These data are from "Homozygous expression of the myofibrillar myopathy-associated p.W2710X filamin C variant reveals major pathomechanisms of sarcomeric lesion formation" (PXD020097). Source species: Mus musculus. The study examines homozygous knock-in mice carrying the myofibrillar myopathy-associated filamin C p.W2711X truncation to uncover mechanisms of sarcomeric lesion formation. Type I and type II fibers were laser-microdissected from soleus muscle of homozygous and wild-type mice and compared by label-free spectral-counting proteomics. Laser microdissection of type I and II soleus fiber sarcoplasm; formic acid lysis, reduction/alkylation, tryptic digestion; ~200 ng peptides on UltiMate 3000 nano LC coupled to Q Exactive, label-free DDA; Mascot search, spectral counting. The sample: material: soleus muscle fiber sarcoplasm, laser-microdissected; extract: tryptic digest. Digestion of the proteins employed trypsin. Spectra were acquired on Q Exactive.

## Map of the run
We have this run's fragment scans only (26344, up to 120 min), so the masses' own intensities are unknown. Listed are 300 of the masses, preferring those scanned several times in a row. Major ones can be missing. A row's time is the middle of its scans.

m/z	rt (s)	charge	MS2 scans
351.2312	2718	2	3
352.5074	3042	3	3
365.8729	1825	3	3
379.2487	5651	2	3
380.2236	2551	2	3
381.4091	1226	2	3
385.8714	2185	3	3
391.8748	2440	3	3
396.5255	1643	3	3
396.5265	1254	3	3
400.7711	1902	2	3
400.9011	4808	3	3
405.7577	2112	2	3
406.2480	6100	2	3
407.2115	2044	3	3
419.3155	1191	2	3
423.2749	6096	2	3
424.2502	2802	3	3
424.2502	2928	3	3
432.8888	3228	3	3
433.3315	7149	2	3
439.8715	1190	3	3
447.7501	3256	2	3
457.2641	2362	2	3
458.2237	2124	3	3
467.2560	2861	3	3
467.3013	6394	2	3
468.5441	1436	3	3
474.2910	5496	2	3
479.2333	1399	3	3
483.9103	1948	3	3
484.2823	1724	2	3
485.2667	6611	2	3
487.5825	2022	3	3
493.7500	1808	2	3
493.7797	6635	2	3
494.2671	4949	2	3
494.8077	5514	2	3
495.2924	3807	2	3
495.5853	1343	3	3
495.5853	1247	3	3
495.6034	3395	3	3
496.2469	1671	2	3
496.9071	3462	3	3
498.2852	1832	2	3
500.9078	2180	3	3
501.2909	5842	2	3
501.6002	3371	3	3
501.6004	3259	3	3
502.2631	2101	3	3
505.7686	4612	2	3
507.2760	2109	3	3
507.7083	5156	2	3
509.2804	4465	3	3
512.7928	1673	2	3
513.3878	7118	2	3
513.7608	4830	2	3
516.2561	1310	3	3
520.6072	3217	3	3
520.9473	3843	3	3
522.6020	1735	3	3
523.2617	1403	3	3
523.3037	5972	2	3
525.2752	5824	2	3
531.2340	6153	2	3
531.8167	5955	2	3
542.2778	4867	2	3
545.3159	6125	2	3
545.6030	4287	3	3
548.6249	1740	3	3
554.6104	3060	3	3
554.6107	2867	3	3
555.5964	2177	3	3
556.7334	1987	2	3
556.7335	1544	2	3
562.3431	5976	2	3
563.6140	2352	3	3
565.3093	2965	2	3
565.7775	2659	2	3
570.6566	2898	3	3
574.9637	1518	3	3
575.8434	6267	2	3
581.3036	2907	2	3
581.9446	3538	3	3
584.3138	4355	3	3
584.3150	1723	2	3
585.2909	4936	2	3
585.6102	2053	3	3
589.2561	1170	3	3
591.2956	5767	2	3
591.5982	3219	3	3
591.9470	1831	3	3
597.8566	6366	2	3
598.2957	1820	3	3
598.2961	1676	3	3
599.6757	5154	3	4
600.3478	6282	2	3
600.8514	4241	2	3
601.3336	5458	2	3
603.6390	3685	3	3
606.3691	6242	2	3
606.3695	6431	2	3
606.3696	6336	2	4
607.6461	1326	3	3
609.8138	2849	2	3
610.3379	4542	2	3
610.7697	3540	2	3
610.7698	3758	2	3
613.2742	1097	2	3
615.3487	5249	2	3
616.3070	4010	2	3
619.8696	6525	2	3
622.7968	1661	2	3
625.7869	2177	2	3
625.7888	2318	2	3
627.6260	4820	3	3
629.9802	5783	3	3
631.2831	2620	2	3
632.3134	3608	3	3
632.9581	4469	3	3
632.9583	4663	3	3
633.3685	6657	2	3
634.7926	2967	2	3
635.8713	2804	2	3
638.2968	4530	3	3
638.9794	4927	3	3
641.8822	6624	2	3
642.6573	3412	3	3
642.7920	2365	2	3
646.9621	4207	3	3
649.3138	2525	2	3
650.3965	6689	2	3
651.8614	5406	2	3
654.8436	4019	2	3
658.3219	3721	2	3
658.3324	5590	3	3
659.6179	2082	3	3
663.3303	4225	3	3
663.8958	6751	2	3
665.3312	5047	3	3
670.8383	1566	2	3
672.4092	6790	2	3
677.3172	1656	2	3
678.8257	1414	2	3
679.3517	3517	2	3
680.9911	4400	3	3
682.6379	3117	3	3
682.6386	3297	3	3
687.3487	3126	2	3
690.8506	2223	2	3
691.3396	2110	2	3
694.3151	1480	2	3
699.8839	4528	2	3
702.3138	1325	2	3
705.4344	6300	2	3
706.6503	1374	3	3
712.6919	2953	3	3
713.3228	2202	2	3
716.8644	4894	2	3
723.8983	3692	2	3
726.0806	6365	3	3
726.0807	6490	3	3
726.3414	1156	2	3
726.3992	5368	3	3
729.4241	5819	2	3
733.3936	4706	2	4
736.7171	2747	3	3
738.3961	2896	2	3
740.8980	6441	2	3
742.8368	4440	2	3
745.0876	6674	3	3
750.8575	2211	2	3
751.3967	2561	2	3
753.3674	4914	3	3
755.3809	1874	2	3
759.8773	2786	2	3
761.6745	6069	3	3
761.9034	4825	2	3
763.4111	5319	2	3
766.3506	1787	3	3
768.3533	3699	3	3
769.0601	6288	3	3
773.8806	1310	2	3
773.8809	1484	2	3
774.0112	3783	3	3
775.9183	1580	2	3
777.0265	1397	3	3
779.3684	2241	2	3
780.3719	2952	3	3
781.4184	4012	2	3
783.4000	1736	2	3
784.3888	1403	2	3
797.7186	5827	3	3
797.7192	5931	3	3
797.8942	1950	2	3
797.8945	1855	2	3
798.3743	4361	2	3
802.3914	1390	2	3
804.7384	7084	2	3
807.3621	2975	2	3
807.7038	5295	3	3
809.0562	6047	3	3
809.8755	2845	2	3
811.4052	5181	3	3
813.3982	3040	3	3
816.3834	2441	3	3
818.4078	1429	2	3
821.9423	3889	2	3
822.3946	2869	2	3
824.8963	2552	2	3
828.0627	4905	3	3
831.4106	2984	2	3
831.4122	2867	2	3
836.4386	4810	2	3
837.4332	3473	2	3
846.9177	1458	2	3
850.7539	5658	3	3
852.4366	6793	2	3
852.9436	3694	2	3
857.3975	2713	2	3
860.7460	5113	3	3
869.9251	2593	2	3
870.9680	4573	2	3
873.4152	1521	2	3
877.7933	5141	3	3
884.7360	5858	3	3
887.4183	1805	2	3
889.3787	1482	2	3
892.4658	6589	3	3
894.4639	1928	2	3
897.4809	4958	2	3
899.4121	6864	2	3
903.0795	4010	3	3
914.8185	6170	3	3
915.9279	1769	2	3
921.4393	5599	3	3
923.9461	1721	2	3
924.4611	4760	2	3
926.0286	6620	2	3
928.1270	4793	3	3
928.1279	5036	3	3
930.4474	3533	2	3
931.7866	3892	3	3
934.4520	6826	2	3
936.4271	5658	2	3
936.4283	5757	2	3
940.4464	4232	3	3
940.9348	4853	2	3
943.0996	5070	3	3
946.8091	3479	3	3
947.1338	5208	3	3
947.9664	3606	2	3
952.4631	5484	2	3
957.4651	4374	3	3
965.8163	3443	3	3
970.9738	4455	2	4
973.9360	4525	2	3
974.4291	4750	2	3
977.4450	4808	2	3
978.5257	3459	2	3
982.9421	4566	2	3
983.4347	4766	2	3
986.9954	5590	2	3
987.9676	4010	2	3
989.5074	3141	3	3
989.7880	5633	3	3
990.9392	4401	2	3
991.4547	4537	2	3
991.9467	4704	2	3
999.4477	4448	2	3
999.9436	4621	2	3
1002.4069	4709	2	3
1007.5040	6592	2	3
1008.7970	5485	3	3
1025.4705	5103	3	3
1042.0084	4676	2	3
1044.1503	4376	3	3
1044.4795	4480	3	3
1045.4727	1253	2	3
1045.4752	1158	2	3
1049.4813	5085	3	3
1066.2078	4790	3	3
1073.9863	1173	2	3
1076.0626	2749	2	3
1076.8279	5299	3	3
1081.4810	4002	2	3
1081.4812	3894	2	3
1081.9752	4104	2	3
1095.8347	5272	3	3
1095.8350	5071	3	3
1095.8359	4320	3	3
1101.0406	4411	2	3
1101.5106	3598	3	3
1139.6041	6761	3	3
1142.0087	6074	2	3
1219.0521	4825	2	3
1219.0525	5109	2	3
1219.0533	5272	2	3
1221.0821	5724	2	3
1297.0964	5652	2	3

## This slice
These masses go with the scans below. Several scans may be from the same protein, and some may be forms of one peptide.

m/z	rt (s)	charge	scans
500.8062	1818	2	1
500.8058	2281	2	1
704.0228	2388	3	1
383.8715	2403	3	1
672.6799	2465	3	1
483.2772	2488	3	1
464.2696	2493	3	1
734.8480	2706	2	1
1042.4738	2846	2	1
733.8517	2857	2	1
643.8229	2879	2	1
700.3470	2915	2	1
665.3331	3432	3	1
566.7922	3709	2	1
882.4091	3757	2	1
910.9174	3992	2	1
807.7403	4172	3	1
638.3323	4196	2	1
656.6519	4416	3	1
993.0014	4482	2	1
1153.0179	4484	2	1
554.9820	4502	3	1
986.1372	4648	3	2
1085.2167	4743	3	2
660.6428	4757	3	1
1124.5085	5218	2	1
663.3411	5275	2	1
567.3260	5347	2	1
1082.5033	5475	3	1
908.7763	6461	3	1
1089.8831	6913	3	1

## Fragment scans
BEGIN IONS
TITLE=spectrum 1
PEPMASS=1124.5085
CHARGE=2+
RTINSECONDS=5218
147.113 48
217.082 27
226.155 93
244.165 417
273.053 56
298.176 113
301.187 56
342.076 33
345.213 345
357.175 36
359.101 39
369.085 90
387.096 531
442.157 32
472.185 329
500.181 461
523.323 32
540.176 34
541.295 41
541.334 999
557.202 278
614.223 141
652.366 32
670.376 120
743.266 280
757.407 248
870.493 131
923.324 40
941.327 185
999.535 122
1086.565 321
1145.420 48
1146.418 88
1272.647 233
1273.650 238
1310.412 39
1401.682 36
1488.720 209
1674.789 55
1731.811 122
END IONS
Interpreted peaks: 147.113 y1, 244.165 y2, 345.213 y3, 541.334 y5, 670.376 y6, 757.407 y7, 870.493 y8, 999.535 y9, 1086.565 y10, 1272.647 y11, 1401.682 y12, 1488.720 y13, 1674.789 y15, 1731.811 y16, 226.155 y2-H2O, 523.323 y5-H2O, 652.366 y6-H2O, 387.096 b3-NH3, 500.181 b4-NH3, 557.202 b5-NH3, 614.223 b6-NH3, 743.266 b7-NH3, 1145.420 b10-NH3, 217.082 int(ES), 298.176 int(PVT), 357.175 int(ENL), 1273.650 y11 isotope
Call: C[+57.0215]ENLGGESEWSEISEPVTPK
Certainty: very strong, 99%
Next best: n/a

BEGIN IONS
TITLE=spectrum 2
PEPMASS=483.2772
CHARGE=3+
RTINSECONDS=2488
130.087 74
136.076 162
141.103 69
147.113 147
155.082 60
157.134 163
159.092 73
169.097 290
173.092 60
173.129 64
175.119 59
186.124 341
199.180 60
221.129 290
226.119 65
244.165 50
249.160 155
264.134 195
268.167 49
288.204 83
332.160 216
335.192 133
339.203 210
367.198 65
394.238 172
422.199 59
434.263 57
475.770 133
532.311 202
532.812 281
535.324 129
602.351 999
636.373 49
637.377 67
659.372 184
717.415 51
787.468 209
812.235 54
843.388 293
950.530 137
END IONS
Interpreted peaks: 147.113 y1, 335.192 y3, 434.263 y4, 602.351 y6, 787.468 y7, 394.238 y7²⁺, 950.530 y8, 475.770 y8²⁺, 532.311 y9²⁺, 130.087 y1-NH3, 159.092 y3-H2O²⁺, 367.198 b4-H2O, 173.092 a2, 141.103 int(PA-CO), 169.097 int(PA), 268.167 int(PAV), 136.076 imm(Y)
Call: EAAILYK[+57.0215]PAVSTK
Certainty: moderate, 75%
Next best: n/a

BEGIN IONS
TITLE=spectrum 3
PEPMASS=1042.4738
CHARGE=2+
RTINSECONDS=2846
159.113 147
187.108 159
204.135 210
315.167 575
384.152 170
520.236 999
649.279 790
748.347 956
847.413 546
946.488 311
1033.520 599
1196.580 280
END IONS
Interpreted peaks: 204.135 y2, 520.236 y5, 649.279 y6, 748.347 y7, 847.413 y8, 946.488 y9, 1033.520 y10, 1196.580 y11, 187.108 b2, 315.167 b3, 159.113 a2
Call: SVQASDEGNYSVVVENSDGK
Certainty: very strong, 99%
Next best: n/a

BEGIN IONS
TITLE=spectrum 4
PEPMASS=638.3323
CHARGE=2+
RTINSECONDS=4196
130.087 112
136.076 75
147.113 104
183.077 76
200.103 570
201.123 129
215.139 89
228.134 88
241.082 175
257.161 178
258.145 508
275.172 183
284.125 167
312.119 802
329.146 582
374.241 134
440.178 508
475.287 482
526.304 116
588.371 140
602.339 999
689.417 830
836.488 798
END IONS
Interpreted peaks: 147.113 y1, 275.172 y2, 374.241 y3, 475.287 y4, 588.371 y5, 689.417 y6, 836.488 y7, 241.082 b2, 312.119 b3, 440.178 b4, 130.087 y1-NH3, 257.161 y2-H2O, 258.145 y2-NH3, 284.125 a3, 200.103 int(AQ), 201.123 int(TV), 215.139 int(TL), 228.134 int(VQ), 329.146 int(EAQ)
Call: [-17.0265]-QEAQFTLTVQK
Certainty: very strong, 99%
Next best: n/a

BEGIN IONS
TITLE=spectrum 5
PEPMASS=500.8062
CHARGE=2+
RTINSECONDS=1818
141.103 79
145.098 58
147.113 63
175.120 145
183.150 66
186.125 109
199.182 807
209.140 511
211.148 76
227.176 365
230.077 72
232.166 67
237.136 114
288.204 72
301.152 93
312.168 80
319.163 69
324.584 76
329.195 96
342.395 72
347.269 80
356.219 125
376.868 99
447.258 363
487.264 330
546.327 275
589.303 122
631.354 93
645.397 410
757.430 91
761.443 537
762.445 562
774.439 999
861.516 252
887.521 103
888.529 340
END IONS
Interpreted peaks: 147.113 y1, 319.163 y2, 447.258 y3, 546.327 y4, 645.397 y5, 774.439 y6, 887.521 y7, 227.176 b2, 356.219 b3, 301.152 y2-H2O, 199.182 a2
Call: ILEVVKD[+57.0215]K
Certainty: moderate, 65%
Next best: n/a

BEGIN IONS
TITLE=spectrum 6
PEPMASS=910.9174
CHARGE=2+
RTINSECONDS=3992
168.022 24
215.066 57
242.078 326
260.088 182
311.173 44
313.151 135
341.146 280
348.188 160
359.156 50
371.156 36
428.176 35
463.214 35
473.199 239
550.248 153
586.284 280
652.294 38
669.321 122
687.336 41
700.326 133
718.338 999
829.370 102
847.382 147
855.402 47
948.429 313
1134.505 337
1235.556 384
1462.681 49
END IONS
Interpreted peaks: 348.188 y4, 463.214 y5, 550.248 y6, 718.338 y8, 847.382 y9, 948.429 y10, 1134.505 y11, 1235.556 y12, 1462.681 y14, 260.088 b2, 359.156 b3, 473.199 b4, 586.284 b5, 687.336 b6, 700.326 y8-H2O, 829.370 y9-H2O, 242.078 b2-H2O, 341.146 b3-H2O, 669.321 b6-H2O, 855.402 b7-H2O, 371.156 int(PASD), 428.176 int(PASDG)
Call: [+57.0215]-DSVNLTWTEPASDGGSK
Certainty: moderate, 70%
Next best: n/a

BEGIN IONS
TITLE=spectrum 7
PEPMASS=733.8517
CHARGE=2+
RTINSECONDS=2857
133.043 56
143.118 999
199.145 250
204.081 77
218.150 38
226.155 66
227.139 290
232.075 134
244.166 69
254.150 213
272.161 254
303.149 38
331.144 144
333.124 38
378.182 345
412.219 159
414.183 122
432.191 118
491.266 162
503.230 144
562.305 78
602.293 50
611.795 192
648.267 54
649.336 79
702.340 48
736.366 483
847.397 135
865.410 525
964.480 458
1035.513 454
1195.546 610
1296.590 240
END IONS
Interpreted peaks: 218.150 y2, 378.182 y3, 491.266 y4, 562.305 y5, 649.336 y6, 736.366 y7, 865.410 y8, 964.480 y9, 1035.513 y10, 1195.546 y11, 1296.590 y12, 272.161 b2, 432.191 b3, 503.230 b4, 602.293 b5, 847.397 y8-H2O, 254.150 b2-H2O, 414.183 b3-H2O, 143.118 a1, 244.166 a2, 204.081 int(C[+57.0215]A-CO), 232.075 int(C[+57.0215]A), 331.144 int(C[+57.0215]AV), 333.124 int(TC[+57.0215]A), 133.043 imm(C(cam))
Call: [+57.0215]-LTC[+57.0215]AVESSALC[+57.0215]AK
Certainty: strong, 85%
Next best: n/a

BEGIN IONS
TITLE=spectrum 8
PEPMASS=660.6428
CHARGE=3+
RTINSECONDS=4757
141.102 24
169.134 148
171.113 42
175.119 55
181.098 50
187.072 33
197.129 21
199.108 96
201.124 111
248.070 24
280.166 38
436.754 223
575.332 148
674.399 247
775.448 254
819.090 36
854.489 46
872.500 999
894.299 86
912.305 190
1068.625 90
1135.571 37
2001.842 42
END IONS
Interpreted peaks: 175.119 y1, 575.332 y4, 674.399 y5, 775.448 y6, 872.500 y7, 436.754 y7²⁺, 1068.625 y9, 912.305 b8, 854.489 y7-H2O, 894.299 b8-H2O, 169.134 int(PV-CO), 171.113 int(PT-CO), 181.098 int(PT-H2O), 187.072 int(GE), 197.129 int(PV), 199.108 int(PT), 201.124 int(TV), 248.070 int(SC[+57.0215])
Call: FSC[+57.0215]DTDGEPVPTVTWLR
Certainty: strong, 90%
Next best: n/a

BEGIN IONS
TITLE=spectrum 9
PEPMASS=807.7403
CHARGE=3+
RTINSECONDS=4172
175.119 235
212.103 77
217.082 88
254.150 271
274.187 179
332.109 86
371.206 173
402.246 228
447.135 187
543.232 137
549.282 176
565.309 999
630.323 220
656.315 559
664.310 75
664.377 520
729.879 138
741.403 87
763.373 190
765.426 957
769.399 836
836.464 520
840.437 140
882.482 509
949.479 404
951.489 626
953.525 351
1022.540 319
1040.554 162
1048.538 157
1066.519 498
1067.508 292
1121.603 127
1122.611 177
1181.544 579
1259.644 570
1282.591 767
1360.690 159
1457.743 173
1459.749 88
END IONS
Interpreted peaks: 175.119 y1, 274.187 y2, 402.246 y3, 565.309 y4, 664.377 y5, 765.426 y6, 836.464 y7, 951.489 y8, 1066.519 y9, 1181.544 y10, 1282.591 y11, 543.232 b5, 656.315 b6, 769.399 b7, 882.482 b8, 953.525 b9, 1040.554 b10, 1022.540 b10-H2O, 1121.603 b11-H2O, 741.403 a7, 217.082 int(TD), 332.109 int(TDD), 447.135 int(TDDD), 1122.611 b11-H2O isotope
Call: GGYHQLIIASVTDDDATVYQVR
Certainty: very strong, 99%
Next best: n/a

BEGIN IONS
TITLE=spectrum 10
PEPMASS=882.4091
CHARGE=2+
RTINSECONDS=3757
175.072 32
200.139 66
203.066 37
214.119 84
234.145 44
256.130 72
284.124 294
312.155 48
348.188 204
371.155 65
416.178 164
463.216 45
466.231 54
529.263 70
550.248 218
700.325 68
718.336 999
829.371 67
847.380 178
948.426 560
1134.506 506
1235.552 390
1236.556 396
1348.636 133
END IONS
Interpreted peaks: 234.145 y2, 348.188 y4, 463.216 y5, 550.248 y6, 718.336 y8, 847.380 y9, 948.426 y10, 1134.506 y11, 1235.552 y12, 1348.636 y13, 203.066 b2, 416.178 b4, 529.263 b5, 700.325 y8-H2O, 829.371 y9-H2O, 284.124 b3-H2O, 175.072 a2, 214.119 int(VN), 256.130 int(PAS), 371.155 int(PASD), 1236.556 y12 isotope
Call: DSVNLTWTEPASDGGSK
Certainty: very strong, 99%
Next best: n/a

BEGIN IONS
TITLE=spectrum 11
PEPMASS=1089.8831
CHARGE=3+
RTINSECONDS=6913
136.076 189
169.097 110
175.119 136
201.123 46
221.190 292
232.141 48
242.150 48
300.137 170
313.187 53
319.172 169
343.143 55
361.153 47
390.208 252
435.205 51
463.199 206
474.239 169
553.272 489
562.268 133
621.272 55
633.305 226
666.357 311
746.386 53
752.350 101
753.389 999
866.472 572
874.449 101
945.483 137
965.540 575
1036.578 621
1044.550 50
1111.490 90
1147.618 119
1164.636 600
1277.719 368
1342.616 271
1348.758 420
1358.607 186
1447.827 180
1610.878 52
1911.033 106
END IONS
Interpreted peaks: 175.119 y1, 232.141 y2, 319.172 y3, 390.208 y4, 553.272 y5, 666.357 y6, 753.389 y7, 866.472 y8, 965.540 y9, 1036.578 y10, 1164.636 y11, 1277.719 y12, 1348.758 y13, 1447.827 y14, 1610.878 y15, 361.153 b3, 474.239 b4, 752.350 b6, 1342.616 b11, 1147.618 y11-NH3, 343.143 b3-H2O, 1111.490 b9-H2O, 169.097 int(PA), 201.123 int(LS), 242.150 int(QI), 313.187 int(AIQ), 136.076 imm(Y)
Call: MTQIMFETFNVPAM[+15.9949]YVAIQAVLSLYASGR
Certainty: moderate, 70%
Next best: MTQIM[+15.9949]FETFNVPAMYVAIQAVLSLYASGR [very weak, 25%]
Too few site-determining ions to place the modification firmly.

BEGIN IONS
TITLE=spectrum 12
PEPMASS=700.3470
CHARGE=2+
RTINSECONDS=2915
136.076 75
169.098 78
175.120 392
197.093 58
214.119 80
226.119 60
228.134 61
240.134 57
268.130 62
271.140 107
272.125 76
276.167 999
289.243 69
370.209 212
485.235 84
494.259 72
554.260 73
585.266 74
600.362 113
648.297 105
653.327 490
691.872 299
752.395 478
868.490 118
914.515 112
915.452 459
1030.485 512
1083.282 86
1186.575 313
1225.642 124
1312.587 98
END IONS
Interpreted peaks: 175.120 y1, 276.167 y2, 554.260 y4, 653.327 y5, 752.395 y6, 915.452 y7, 1030.485 y8, 1186.575 y9, 214.119 b2, 370.209 b3, 485.235 b4, 648.297 b5, 197.093 b2-NH3, 271.140 int(NK[+27.9949]), 272.125 int(K[+27.9949]D), 136.076 imm(Y)
Call: VNK[+27.9949]DYVVYDTR
Certainty: strong, 90%
Next best: n/a

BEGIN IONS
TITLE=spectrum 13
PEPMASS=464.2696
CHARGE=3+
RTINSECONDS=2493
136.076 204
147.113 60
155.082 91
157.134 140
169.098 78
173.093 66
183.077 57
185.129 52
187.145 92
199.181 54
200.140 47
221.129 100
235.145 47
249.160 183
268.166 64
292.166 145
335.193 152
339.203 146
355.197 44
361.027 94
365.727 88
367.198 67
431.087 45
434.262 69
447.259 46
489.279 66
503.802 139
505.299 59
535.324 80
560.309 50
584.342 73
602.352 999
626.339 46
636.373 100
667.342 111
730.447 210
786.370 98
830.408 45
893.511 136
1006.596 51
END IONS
Interpreted peaks: 147.113 y1, 335.193 y3, 434.262 y4, 505.299 y5, 602.352 y6, 730.447 y7, 365.727 y7²⁺, 893.511 y8, 447.259 y8²⁺, 1006.596 y9, 503.802 y9²⁺, 584.342 y6-H2O, 183.077 b2-H2O, 367.198 b4-H2O, 173.093 a2, 157.134 int(AI-CO), 169.098 int(PA), 185.129 int(AI), 268.166 int(PAV), 292.166 int(YK), 355.197 int(PAVS), 136.076 imm(Y)
Call: EAAILYKPAVSTK
Certainty: very strong, 99%
Next best: n/a

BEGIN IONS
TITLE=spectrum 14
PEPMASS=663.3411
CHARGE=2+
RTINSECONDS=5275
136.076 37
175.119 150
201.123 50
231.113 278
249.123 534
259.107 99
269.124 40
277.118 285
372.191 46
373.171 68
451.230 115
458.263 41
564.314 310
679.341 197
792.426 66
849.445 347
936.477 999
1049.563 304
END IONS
Interpreted peaks: 175.119 y1, 451.230 y3, 564.314 y4, 679.341 y5, 792.426 y6, 849.445 y7, 936.477 y8, 1049.563 y9, 277.118 b2, 259.107 b2-H2O, 372.191 b3-H2O, 249.123 a2, 201.123 int(IS), 373.171 int(SGLD)
Call: EFISGLDIFER
Certainty: very strong, 99%
Next best: n/a

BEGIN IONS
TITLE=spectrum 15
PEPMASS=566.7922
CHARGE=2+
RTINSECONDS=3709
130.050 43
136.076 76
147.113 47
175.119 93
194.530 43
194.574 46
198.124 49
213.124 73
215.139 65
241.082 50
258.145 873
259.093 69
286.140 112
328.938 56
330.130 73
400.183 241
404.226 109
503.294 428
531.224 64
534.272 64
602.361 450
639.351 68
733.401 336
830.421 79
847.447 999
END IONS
Interpreted peaks: 175.119 y1, 404.226 y4, 503.294 y5, 602.361 y6, 733.401 y7, 847.447 y8, 286.140 b2, 400.183 b3, 531.224 b4, 830.421 y8-NH3, 258.145 a2
Call: [+57.0215]-DLNMVVSAAR
Certainty: moderate, 70%
Next best: n/a

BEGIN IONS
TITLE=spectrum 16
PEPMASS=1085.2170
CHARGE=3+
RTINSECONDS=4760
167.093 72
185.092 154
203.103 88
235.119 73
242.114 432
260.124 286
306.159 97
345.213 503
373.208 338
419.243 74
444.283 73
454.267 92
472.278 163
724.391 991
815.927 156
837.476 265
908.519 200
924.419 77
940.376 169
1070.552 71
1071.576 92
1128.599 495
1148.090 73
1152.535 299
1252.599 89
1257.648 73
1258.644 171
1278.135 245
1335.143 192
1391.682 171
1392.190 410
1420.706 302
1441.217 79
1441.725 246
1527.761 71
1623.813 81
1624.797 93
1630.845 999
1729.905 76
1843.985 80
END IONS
Interpreted peaks: 306.159 y2, 419.243 y3, 724.391 y6, 837.476 y7, 908.519 y8, 1071.576 y9, 1128.599 y10, 1257.648 y11, 1420.706 y12, 1630.845 y14, 815.927 y14²⁺, 1729.905 y15, 1148.090 y20²⁺, 1335.143 y24²⁺, 1391.682 y25²⁺, 1441.217 y26²⁺, 203.103 b2, 260.124 b3, 373.208 b4, 472.278 b5, 1623.813 b16, 185.092 b2-H2O, 242.114 b3-H2O, 454.267 b5-H2O, 345.213 a4, 444.283 a5, 235.119 int(PH), 1392.190 y25²⁺ isotope, 1441.725 y26²⁺ isotope
Call: TTGIVLDSGDGVTH[+57.0215]NVPIYEGYALPHAIMR
Certainty: moderate, 65%
Next best: n/a

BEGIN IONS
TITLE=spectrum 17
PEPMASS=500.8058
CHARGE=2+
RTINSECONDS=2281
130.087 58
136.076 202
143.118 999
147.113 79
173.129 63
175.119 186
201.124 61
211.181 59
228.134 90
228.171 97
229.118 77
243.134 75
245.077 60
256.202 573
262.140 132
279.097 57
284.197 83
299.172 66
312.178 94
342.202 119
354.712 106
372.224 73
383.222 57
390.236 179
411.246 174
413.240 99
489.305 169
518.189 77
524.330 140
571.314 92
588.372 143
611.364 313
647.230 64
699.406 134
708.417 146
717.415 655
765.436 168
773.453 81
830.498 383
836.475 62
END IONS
Interpreted peaks: 147.113 y1, 262.140 y2, 390.236 y3, 489.305 y4, 588.372 y5, 717.415 y6, 830.498 y7, 284.197 b2, 413.240 b3, 130.087 y1-NH3, 372.224 y3-H2O, 699.406 y6-H2O, 143.118 a1, 256.202 a2, 201.124 int(EV-CO), 228.171 int(VK), 229.118 int(EV), 243.134 int(LE), 342.202 int(LEV)
Call: [+57.0215]-ILEVVKDK
Certainty: strong, 85%
Next best: n/a

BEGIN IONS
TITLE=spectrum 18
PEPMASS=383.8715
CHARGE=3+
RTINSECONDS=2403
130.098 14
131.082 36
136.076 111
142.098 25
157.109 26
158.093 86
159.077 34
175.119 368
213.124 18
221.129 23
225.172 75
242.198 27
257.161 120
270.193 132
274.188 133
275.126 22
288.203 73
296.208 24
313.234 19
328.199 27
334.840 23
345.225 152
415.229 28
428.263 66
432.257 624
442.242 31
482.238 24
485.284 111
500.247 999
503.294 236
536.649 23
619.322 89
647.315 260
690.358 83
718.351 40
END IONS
Interpreted peaks: 175.119 y1, 274.188 y2, 345.225 y3, 432.257 y4, 503.294 y5, 270.193 b2, 500.247 b4, 647.315 b5, 718.351 b6, 157.109 y1-H2O, 158.093 y1-NH3, 257.161 y2-NH3, 328.199 y3-NH3, 415.229 y4-NH3, 485.284 y5-H2O, 482.238 b4-H2O, 242.198 a2, 619.322 a5, 690.358 a6, 131.082 int(AS-CO), 159.077 int(AS)
Call: RLN[+0.9840]DFASAVR
Certainty: very strong, 98%
Next best: n/a

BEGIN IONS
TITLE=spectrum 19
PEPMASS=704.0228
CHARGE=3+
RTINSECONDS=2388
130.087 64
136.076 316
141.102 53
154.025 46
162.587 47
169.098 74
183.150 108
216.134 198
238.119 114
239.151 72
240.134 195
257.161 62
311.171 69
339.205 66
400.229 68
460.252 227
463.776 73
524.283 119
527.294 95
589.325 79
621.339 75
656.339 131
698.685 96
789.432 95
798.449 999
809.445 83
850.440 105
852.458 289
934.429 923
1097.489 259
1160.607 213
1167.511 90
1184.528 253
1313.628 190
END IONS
Interpreted peaks: 460.252 y4, 798.449 y7, 463.776 y8²⁺, 527.294 b4, 656.339 b5, 934.429 b7, 1097.489 b8, 1184.528 b9, 130.087 y1-NH3, 257.161 y2-H2O, 239.151 b2-NH3, 216.134 int(SK), 339.205 int(PIQ), 524.283 int(PIQGQ), 136.076 imm(Y)
Call: VRVD[+57.0215]EYDYSKPIQGQQK
Certainty: very weak, 15%
Next best: [+57.0215]-VRVDEYDYSKPIQGQQK [very weak, 15%]
Too few site-determining ions to place the modification firmly.

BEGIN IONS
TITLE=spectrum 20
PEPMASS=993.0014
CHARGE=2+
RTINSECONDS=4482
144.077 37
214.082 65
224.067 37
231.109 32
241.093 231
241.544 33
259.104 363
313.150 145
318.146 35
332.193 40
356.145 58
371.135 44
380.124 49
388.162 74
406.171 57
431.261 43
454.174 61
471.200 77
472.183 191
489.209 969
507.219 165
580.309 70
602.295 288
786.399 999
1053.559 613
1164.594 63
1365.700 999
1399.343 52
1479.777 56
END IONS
Interpreted peaks: 332.193 y4, 431.261 y5, 786.399 y8, 1053.559 y11, 1365.700 y14, 259.104 b2, 406.171 b3, 507.219 b4, 1164.594 y12-NH3, 241.093 b2-H2O, 388.162 b3-H2O, 489.209 b4-H2O, 602.295 b5-H2O, 144.077 a1, 231.109 a2, 313.150 int(PSQ), 356.145 int(PEE), 580.309 int(PSQPGI)
Call: [+57.0215]-NSFTIPSQPGIPEEVGAGK
Certainty: weak, 40%
Next best: n/a

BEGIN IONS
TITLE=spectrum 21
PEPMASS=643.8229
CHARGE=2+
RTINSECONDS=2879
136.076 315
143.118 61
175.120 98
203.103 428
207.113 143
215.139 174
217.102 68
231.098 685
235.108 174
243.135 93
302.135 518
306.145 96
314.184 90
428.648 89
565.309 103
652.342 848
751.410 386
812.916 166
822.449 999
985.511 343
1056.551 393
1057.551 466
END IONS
Interpreted peaks: 175.120 y1, 565.309 y4, 652.342 y5, 751.410 y6, 822.449 y7, 985.511 y8, 1056.551 y9, 231.098 b2, 302.135 b3, 314.184 y2-NH3, 203.103 a2, 207.113 int(AY-CO), 235.108 int(AY), 306.145 int(AYA), 136.076 imm(Y), 1057.551 y9 isotope
Call: TEAYAVSSFK[+27.9949]R
Certainty: strong, 90%
Next best: n/a

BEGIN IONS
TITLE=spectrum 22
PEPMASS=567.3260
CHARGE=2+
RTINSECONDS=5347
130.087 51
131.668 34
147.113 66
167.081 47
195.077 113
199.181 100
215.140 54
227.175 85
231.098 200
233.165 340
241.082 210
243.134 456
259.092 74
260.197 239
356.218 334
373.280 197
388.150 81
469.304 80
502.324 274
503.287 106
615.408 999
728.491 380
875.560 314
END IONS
Interpreted peaks: 147.113 y1, 260.197 y2, 373.280 y3, 502.324 y4, 615.408 y5, 728.491 y6, 875.560 y7, 259.092 b2, 130.087 y1-NH3, 241.082 b2-H2O, 388.150 b3-H2O, 231.098 a2, 199.181 int(IL-CO), 215.140 int(LE-CO), 227.175 int(IL), 243.134 int(LE), 356.218 int(ILE), 469.304 int(ILEI), 503.287 int(EFIL)
Call: EEFILEILK
Certainty: very strong, 99%
Next best: n/a

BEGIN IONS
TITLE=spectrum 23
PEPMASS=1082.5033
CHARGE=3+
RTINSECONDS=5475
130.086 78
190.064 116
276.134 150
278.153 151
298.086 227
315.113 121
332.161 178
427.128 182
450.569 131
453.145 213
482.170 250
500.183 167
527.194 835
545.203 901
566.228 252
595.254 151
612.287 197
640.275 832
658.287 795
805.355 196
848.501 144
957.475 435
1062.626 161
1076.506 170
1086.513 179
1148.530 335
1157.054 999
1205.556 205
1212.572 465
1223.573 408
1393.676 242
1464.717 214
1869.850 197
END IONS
Interpreted peaks: 278.153 y2, 957.475 y8, 1086.513 y9, 1223.573 y10, 612.287 y10²⁺, 1393.676 y12, 1464.717 y13, 1157.054 y21²⁺, 315.113 b2, 545.203 b4, 658.287 b5, 805.355 b6, 130.086 y1-NH3, 1205.556 y10-H2O, 1148.530 y21-NH3²⁺, 1212.572 y22-NH3²⁺, 527.194 b4-H2O, 640.275 b5-H2O, 190.064 a1, 1076.506 prec-H2O³⁺, 276.134 int(FQ), 332.161 int(PSF)
Call: [+57.0215]-C[+57.0215]PETLFQPSFIGMESAGIHETTYNSIMK
Certainty: weak, 40%
Next best: n/a

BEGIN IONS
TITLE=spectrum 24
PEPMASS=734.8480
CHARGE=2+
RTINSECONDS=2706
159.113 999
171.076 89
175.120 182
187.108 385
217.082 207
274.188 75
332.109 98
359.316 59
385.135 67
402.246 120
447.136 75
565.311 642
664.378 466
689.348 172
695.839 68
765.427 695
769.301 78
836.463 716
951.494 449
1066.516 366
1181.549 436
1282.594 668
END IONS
Compared with scan 9, this peptide measures about 952.52 Da lighter. The peaks in common include scan 9's y4, y5, y6, y7, y8, y9, y10 and y11.
Interpreted peaks: 175.120 y1, 274.188 y2, 402.246 y3, 565.311 y4, 664.378 y5, 765.427 y6, 836.463 y7, 951.494 y8, 1066.516 y9, 1181.549 y10, 1282.594 y11, 187.108 b2, 159.113 a2, 217.082 int(TD), 332.109 int(TDD), 447.136 int(TDDD)
Call: SVTDDDATVYQVR
Certainty: very strong, 99%
Next best: n/a

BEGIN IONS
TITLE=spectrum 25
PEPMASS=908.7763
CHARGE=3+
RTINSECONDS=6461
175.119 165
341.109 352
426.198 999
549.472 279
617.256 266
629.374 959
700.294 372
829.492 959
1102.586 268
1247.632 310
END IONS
Interpreted peaks: 175.119 y1, 629.374 y5, 829.492 y7, 1102.586 y10, 341.109 b4, 617.256 b6, 700.294 b7-H2O
Call: [-17.0265]-QDGGLYTLSLGNEFGSDSATVNINIR
Certainty: weak, 60%
Next best: n/a

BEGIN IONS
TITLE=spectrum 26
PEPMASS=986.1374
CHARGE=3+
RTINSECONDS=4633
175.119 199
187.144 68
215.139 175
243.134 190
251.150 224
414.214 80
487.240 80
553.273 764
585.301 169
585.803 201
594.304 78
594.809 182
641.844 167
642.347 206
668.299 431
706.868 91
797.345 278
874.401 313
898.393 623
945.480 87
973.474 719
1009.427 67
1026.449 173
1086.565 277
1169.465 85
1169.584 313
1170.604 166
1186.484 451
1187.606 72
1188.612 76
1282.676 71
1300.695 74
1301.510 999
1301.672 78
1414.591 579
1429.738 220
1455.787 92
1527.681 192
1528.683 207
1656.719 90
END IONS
Interpreted peaks: 175.119 y1, 553.273 y5, 668.299 y6, 797.345 y7, 898.393 y8, 1026.449 y9, 1186.484 y10, 1301.510 y11, 1414.591 y12, 1527.681 y13, 1656.719 y14, 251.150 b2, 414.214 b3, 874.401 b8, 973.474 b9, 487.240 b9²⁺, 1086.565 b10, 1187.606 b11, 594.304 b11²⁺, 1300.695 b12, 1429.738 b13, 1009.427 y9-NH3, 1169.465 y10-NH3, 1169.584 b11-H2O, 585.301 b11-H2O²⁺, 1282.676 b12-H2O, 641.844 b12-H2O²⁺, 945.480 a9, 187.144 int(LT-CO), 215.139 int(LT), 243.134 int(LE), 585.803 b11-H2O²⁺ isotope, 642.347 b12-H2O²⁺ isotope, 1188.612 b11 isotope, 1528.683 y13 isotope
Call: IHYTNTSGVLTLEILDC[+57.0215]QTEDGGTYR
Certainty: very strong, 99%
Next best: n/a

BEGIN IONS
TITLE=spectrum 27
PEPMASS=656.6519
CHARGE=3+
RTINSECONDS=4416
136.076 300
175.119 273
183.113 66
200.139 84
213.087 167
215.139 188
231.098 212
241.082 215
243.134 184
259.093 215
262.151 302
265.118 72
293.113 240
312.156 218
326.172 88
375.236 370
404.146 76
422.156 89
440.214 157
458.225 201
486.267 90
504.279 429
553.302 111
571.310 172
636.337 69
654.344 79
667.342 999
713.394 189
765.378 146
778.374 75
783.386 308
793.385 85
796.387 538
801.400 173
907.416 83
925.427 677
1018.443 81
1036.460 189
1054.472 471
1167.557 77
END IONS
Interpreted peaks: 175.119 y1, 262.151 y2, 375.236 y3, 504.279 y4, 667.342 y5, 796.387 y6, 925.427 y7, 1054.472 y8, 1167.557 y9, 458.225 b4, 571.310 b5, 801.400 b7, 486.267 y4-H2O, 778.374 y6-H2O, 907.416 y7-H2O, 1036.460 y8-H2O, 312.156 b3-NH3, 440.214 b4-H2O, 553.302 b5-H2O, 654.344 b6-H2O, 783.386 b7-H2O, 200.139 a2, 213.087 int(TE-H2O), 215.139 int(IT), 231.098 int(TE), 241.082 int(EE-H2O), 243.134 int(EI), 259.093 int(EE), 265.118 int(EY-CO), 293.113 int(EY), 404.146 int(EEY-H2O), 422.156 int(EEY), 136.076 imm(Y)
Call: QVTEITEIEEEYEISR
Certainty: very strong, 99%
Next best: n/a

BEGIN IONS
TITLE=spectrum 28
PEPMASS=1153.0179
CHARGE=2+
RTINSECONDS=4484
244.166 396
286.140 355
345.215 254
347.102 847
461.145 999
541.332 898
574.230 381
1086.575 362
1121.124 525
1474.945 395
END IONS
Interpreted peaks: 244.166 y2, 345.215 y3, 541.332 y5, 1086.575 y10, 347.102 b2, 461.145 b3, 574.230 b4
Call: [+57.0215]-C[+57.0215]ENLGGESEWSEISEPVTPK
Certainty: weak, 40%
Next best: n/a

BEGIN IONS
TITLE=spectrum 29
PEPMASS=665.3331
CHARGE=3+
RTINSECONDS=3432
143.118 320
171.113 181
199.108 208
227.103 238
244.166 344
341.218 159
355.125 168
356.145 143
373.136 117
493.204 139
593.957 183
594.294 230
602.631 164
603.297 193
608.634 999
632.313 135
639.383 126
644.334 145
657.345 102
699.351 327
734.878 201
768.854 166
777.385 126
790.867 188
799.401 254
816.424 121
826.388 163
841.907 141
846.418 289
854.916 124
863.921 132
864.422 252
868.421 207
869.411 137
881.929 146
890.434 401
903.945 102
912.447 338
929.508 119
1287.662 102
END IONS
Interpreted peaks: 244.166 y2, 639.383 y6, 799.401 y14²⁺, 863.921 y15²⁺, 912.447 y16²⁺, 608.634 y16³⁺, 632.313 y17³⁺, 171.113 b2, 854.916 y15-H2O²⁺, 143.118 a2, 864.422 y15²⁺ isotope
Call: VAPEEHPTLLTEAPLNPK + a calcium ion in place of two protons (+37.947 Da) (site open)
Certainty: weak, 40%
Next best: n/a

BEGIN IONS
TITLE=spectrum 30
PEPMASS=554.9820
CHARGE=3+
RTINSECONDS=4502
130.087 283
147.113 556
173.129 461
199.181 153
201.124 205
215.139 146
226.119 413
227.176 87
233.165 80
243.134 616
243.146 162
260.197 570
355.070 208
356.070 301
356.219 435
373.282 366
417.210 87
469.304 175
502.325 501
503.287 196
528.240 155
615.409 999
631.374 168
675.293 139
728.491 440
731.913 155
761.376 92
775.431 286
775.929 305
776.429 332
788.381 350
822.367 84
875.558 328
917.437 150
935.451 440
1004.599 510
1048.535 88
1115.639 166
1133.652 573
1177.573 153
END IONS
Relative to scan 22, this peptide measures about 529.29 Da heavier. Recurring here: scan 22's y1, y2, y3, y4, y5, y6 and y7. Moved by the same mass: that scan's b2 to 788.381 (b7 here).
Interpreted peaks: 147.113 y1, 260.197 y2, 373.282 y3, 502.325 y4, 615.409 y5, 728.491 y6, 875.558 y7, 1004.599 y8, 1133.652 y9, 631.374 y10²⁺, 731.913 y12²⁺, 775.431 y13²⁺, 201.124 b2, 788.381 b7, 935.451 b8, 1048.535 b9, 130.087 y1-NH3, 1115.639 y9-H2O, 917.437 b8-H2O, 173.129 a2, 199.181 int(IL-CO), 215.139 int(LE-CO), 227.176 int(IL), 243.134 int(LE), 243.146 int(NK), 356.219 int(ILE), 417.210 int(SSNK), 469.304 int(ILEI), 503.287 int(EFIL), 775.929 y13²⁺ isotope, 776.429 y13²⁺ 2nd isotope
Call: LSSNKEEFILEILK
Certainty: very strong, 99%
Next best: n/a

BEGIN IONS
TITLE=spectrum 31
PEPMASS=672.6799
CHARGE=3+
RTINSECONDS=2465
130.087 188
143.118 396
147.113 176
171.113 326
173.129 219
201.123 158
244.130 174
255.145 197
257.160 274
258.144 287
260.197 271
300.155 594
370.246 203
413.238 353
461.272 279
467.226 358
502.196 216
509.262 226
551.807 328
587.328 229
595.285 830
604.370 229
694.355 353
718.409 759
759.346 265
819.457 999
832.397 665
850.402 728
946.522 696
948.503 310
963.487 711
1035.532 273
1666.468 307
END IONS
Interpreted peaks: 147.113 y1, 461.272 y4, 718.409 y6, 819.457 y7, 948.503 y8, 1035.532 y9, 201.123 b2, 467.226 b4, 595.285 b5, 694.355 b6, 130.087 y1-NH3, 257.160 y2-H2O, 258.144 y2-NH3, 509.262 y9-H2O²⁺, 850.402 b8-H2O, 963.487 b9-H2O, 173.129 a2, 244.130 int(K[+27.9949]S)
Call: SIHEQVSSISETTK[+27.9949]SVQK
Certainty: strong, 90%
Next best: n/a

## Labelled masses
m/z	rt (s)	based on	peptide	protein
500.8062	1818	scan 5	ILEVVKD[+57.0215]K (uncertain)	Cox5a, if the peptide is right
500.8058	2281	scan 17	[+57.0215]-ILEVVKDK	Cox5a
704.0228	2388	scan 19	VRVD[+57.0215]EYDYSKPIQGQQK (only a guess)	Sdha, if the peptide is right
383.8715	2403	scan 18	RLN[+0.9840]DFASAVR	Cox5a
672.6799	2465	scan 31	SIHEQVSSISETTK[+27.9949]SVQK	Ttn
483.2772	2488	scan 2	EAAILYK[+57.0215]PAVSTK (uncertain)	Ttn, if the peptide is right
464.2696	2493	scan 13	EAAILYKPAVSTK	Ttn
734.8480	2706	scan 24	SVTDDDATVYQVR	Ttn
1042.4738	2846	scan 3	SVQASDEGNYSVVVENSDGK	Ttn
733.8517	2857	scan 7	[+57.0215]-LTC[+57.0215]AVESSALC[+57.0215]AK	Ttn
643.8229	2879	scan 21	TEAYAVSSFK[+27.9949]R	Ttn
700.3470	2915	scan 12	VNK[+27.9949]DYVVYDTR	Ttn
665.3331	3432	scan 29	VAPEEHPTLLTEAPLNPK, carrying a calcium ion in place of two protons (+37.947 Da) at an undetermined site (only a guess)	Acta1 (or a close relative), if the peptide is right
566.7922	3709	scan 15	[+57.0215]-DLNMVVSAAR (uncertain)	Ttn, if the peptide is right
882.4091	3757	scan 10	DSVNLTWTEPASDGGSK	Ttn
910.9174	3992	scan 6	[+57.0215]-DSVNLTWTEPASDGGSK (uncertain)	Ttn, if the peptide is right
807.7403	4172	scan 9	GGYHQLIIASVTDDDATVYQVR	Ttn
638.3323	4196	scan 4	[-17.0265]-QEAQFTLTVQK	Ttn
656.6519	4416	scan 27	QVTEITEIEEEYEISR	Ttn
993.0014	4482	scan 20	[+57.0215]-NSFTIPSQPGIPEEVGAGK (only a guess)	Ttn, if the peptide is right
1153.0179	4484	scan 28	[+57.0215]-C[+57.0215]ENLGGESEWSEISEPVTPK (only a guess)	Ttn, if the peptide is right
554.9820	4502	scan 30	LSSNKEEFILEILK	Ttn
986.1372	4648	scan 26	IHYTNTSGVLTLEILDC[+57.0215]QTEDGGTYR	Ttn
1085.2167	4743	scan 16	TTGIVLDSGDGVTH[+57.0215]NVPIYEGYALPHAIMR (uncertain)	Acta1 (or a close relative), if the peptide is right
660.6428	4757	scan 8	FSC[+57.0215]DTDGEPVPTVTWLR	Ttn
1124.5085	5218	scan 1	C[+57.0215]ENLGGESEWSEISEPVTPK	Ttn
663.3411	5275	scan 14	EFISGLDIFER	Ttn
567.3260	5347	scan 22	EEFILEILK	Ttn
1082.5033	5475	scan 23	[+57.0215]-C[+57.0215]PETLFQPSFIGMESAGIHETTYNSIMK (only a guess)	Acta1 (or a close relative), if the peptide is right
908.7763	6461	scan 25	[-17.0265]-QDGGLYTLSLGNEFGSDSATVNINIR (uncertain)	Ttn, if the peptide is right
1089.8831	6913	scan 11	MTQIMFETFNVPAM[+15.9949]YVAIQAVLSLYASGR (site uncertain)	Acta1 (or a close relative)

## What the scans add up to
- Scans 1, 3, 4, 7, 8, 9, 10, 12, 13, 14, 21, 22, 24, 26, 27, 30 and 31: 17 peptides of Titin (Ttn, A2ASS6). These scans cover residues 31078-31088, 32690-32709, 32771-32792, 32925-32941, 33114-33124, 33725-33737, 34029-34044, 34209-34234, 34280-34290, 34369-34385, 34411-34441, 34524-34536, 34602-34619 and 34689-34702 of its 35213 residues. Scans 2, 6, 15, 20, 25 and 28 may belong here too.
- Scans 17 and 18: 2 peptides of Cytochrome c oxidase subunit 5A, mitochondrial (Cox5a, P12787). These scans cover residues 94-111 of its 146 residues. Scan 5 may belong here too.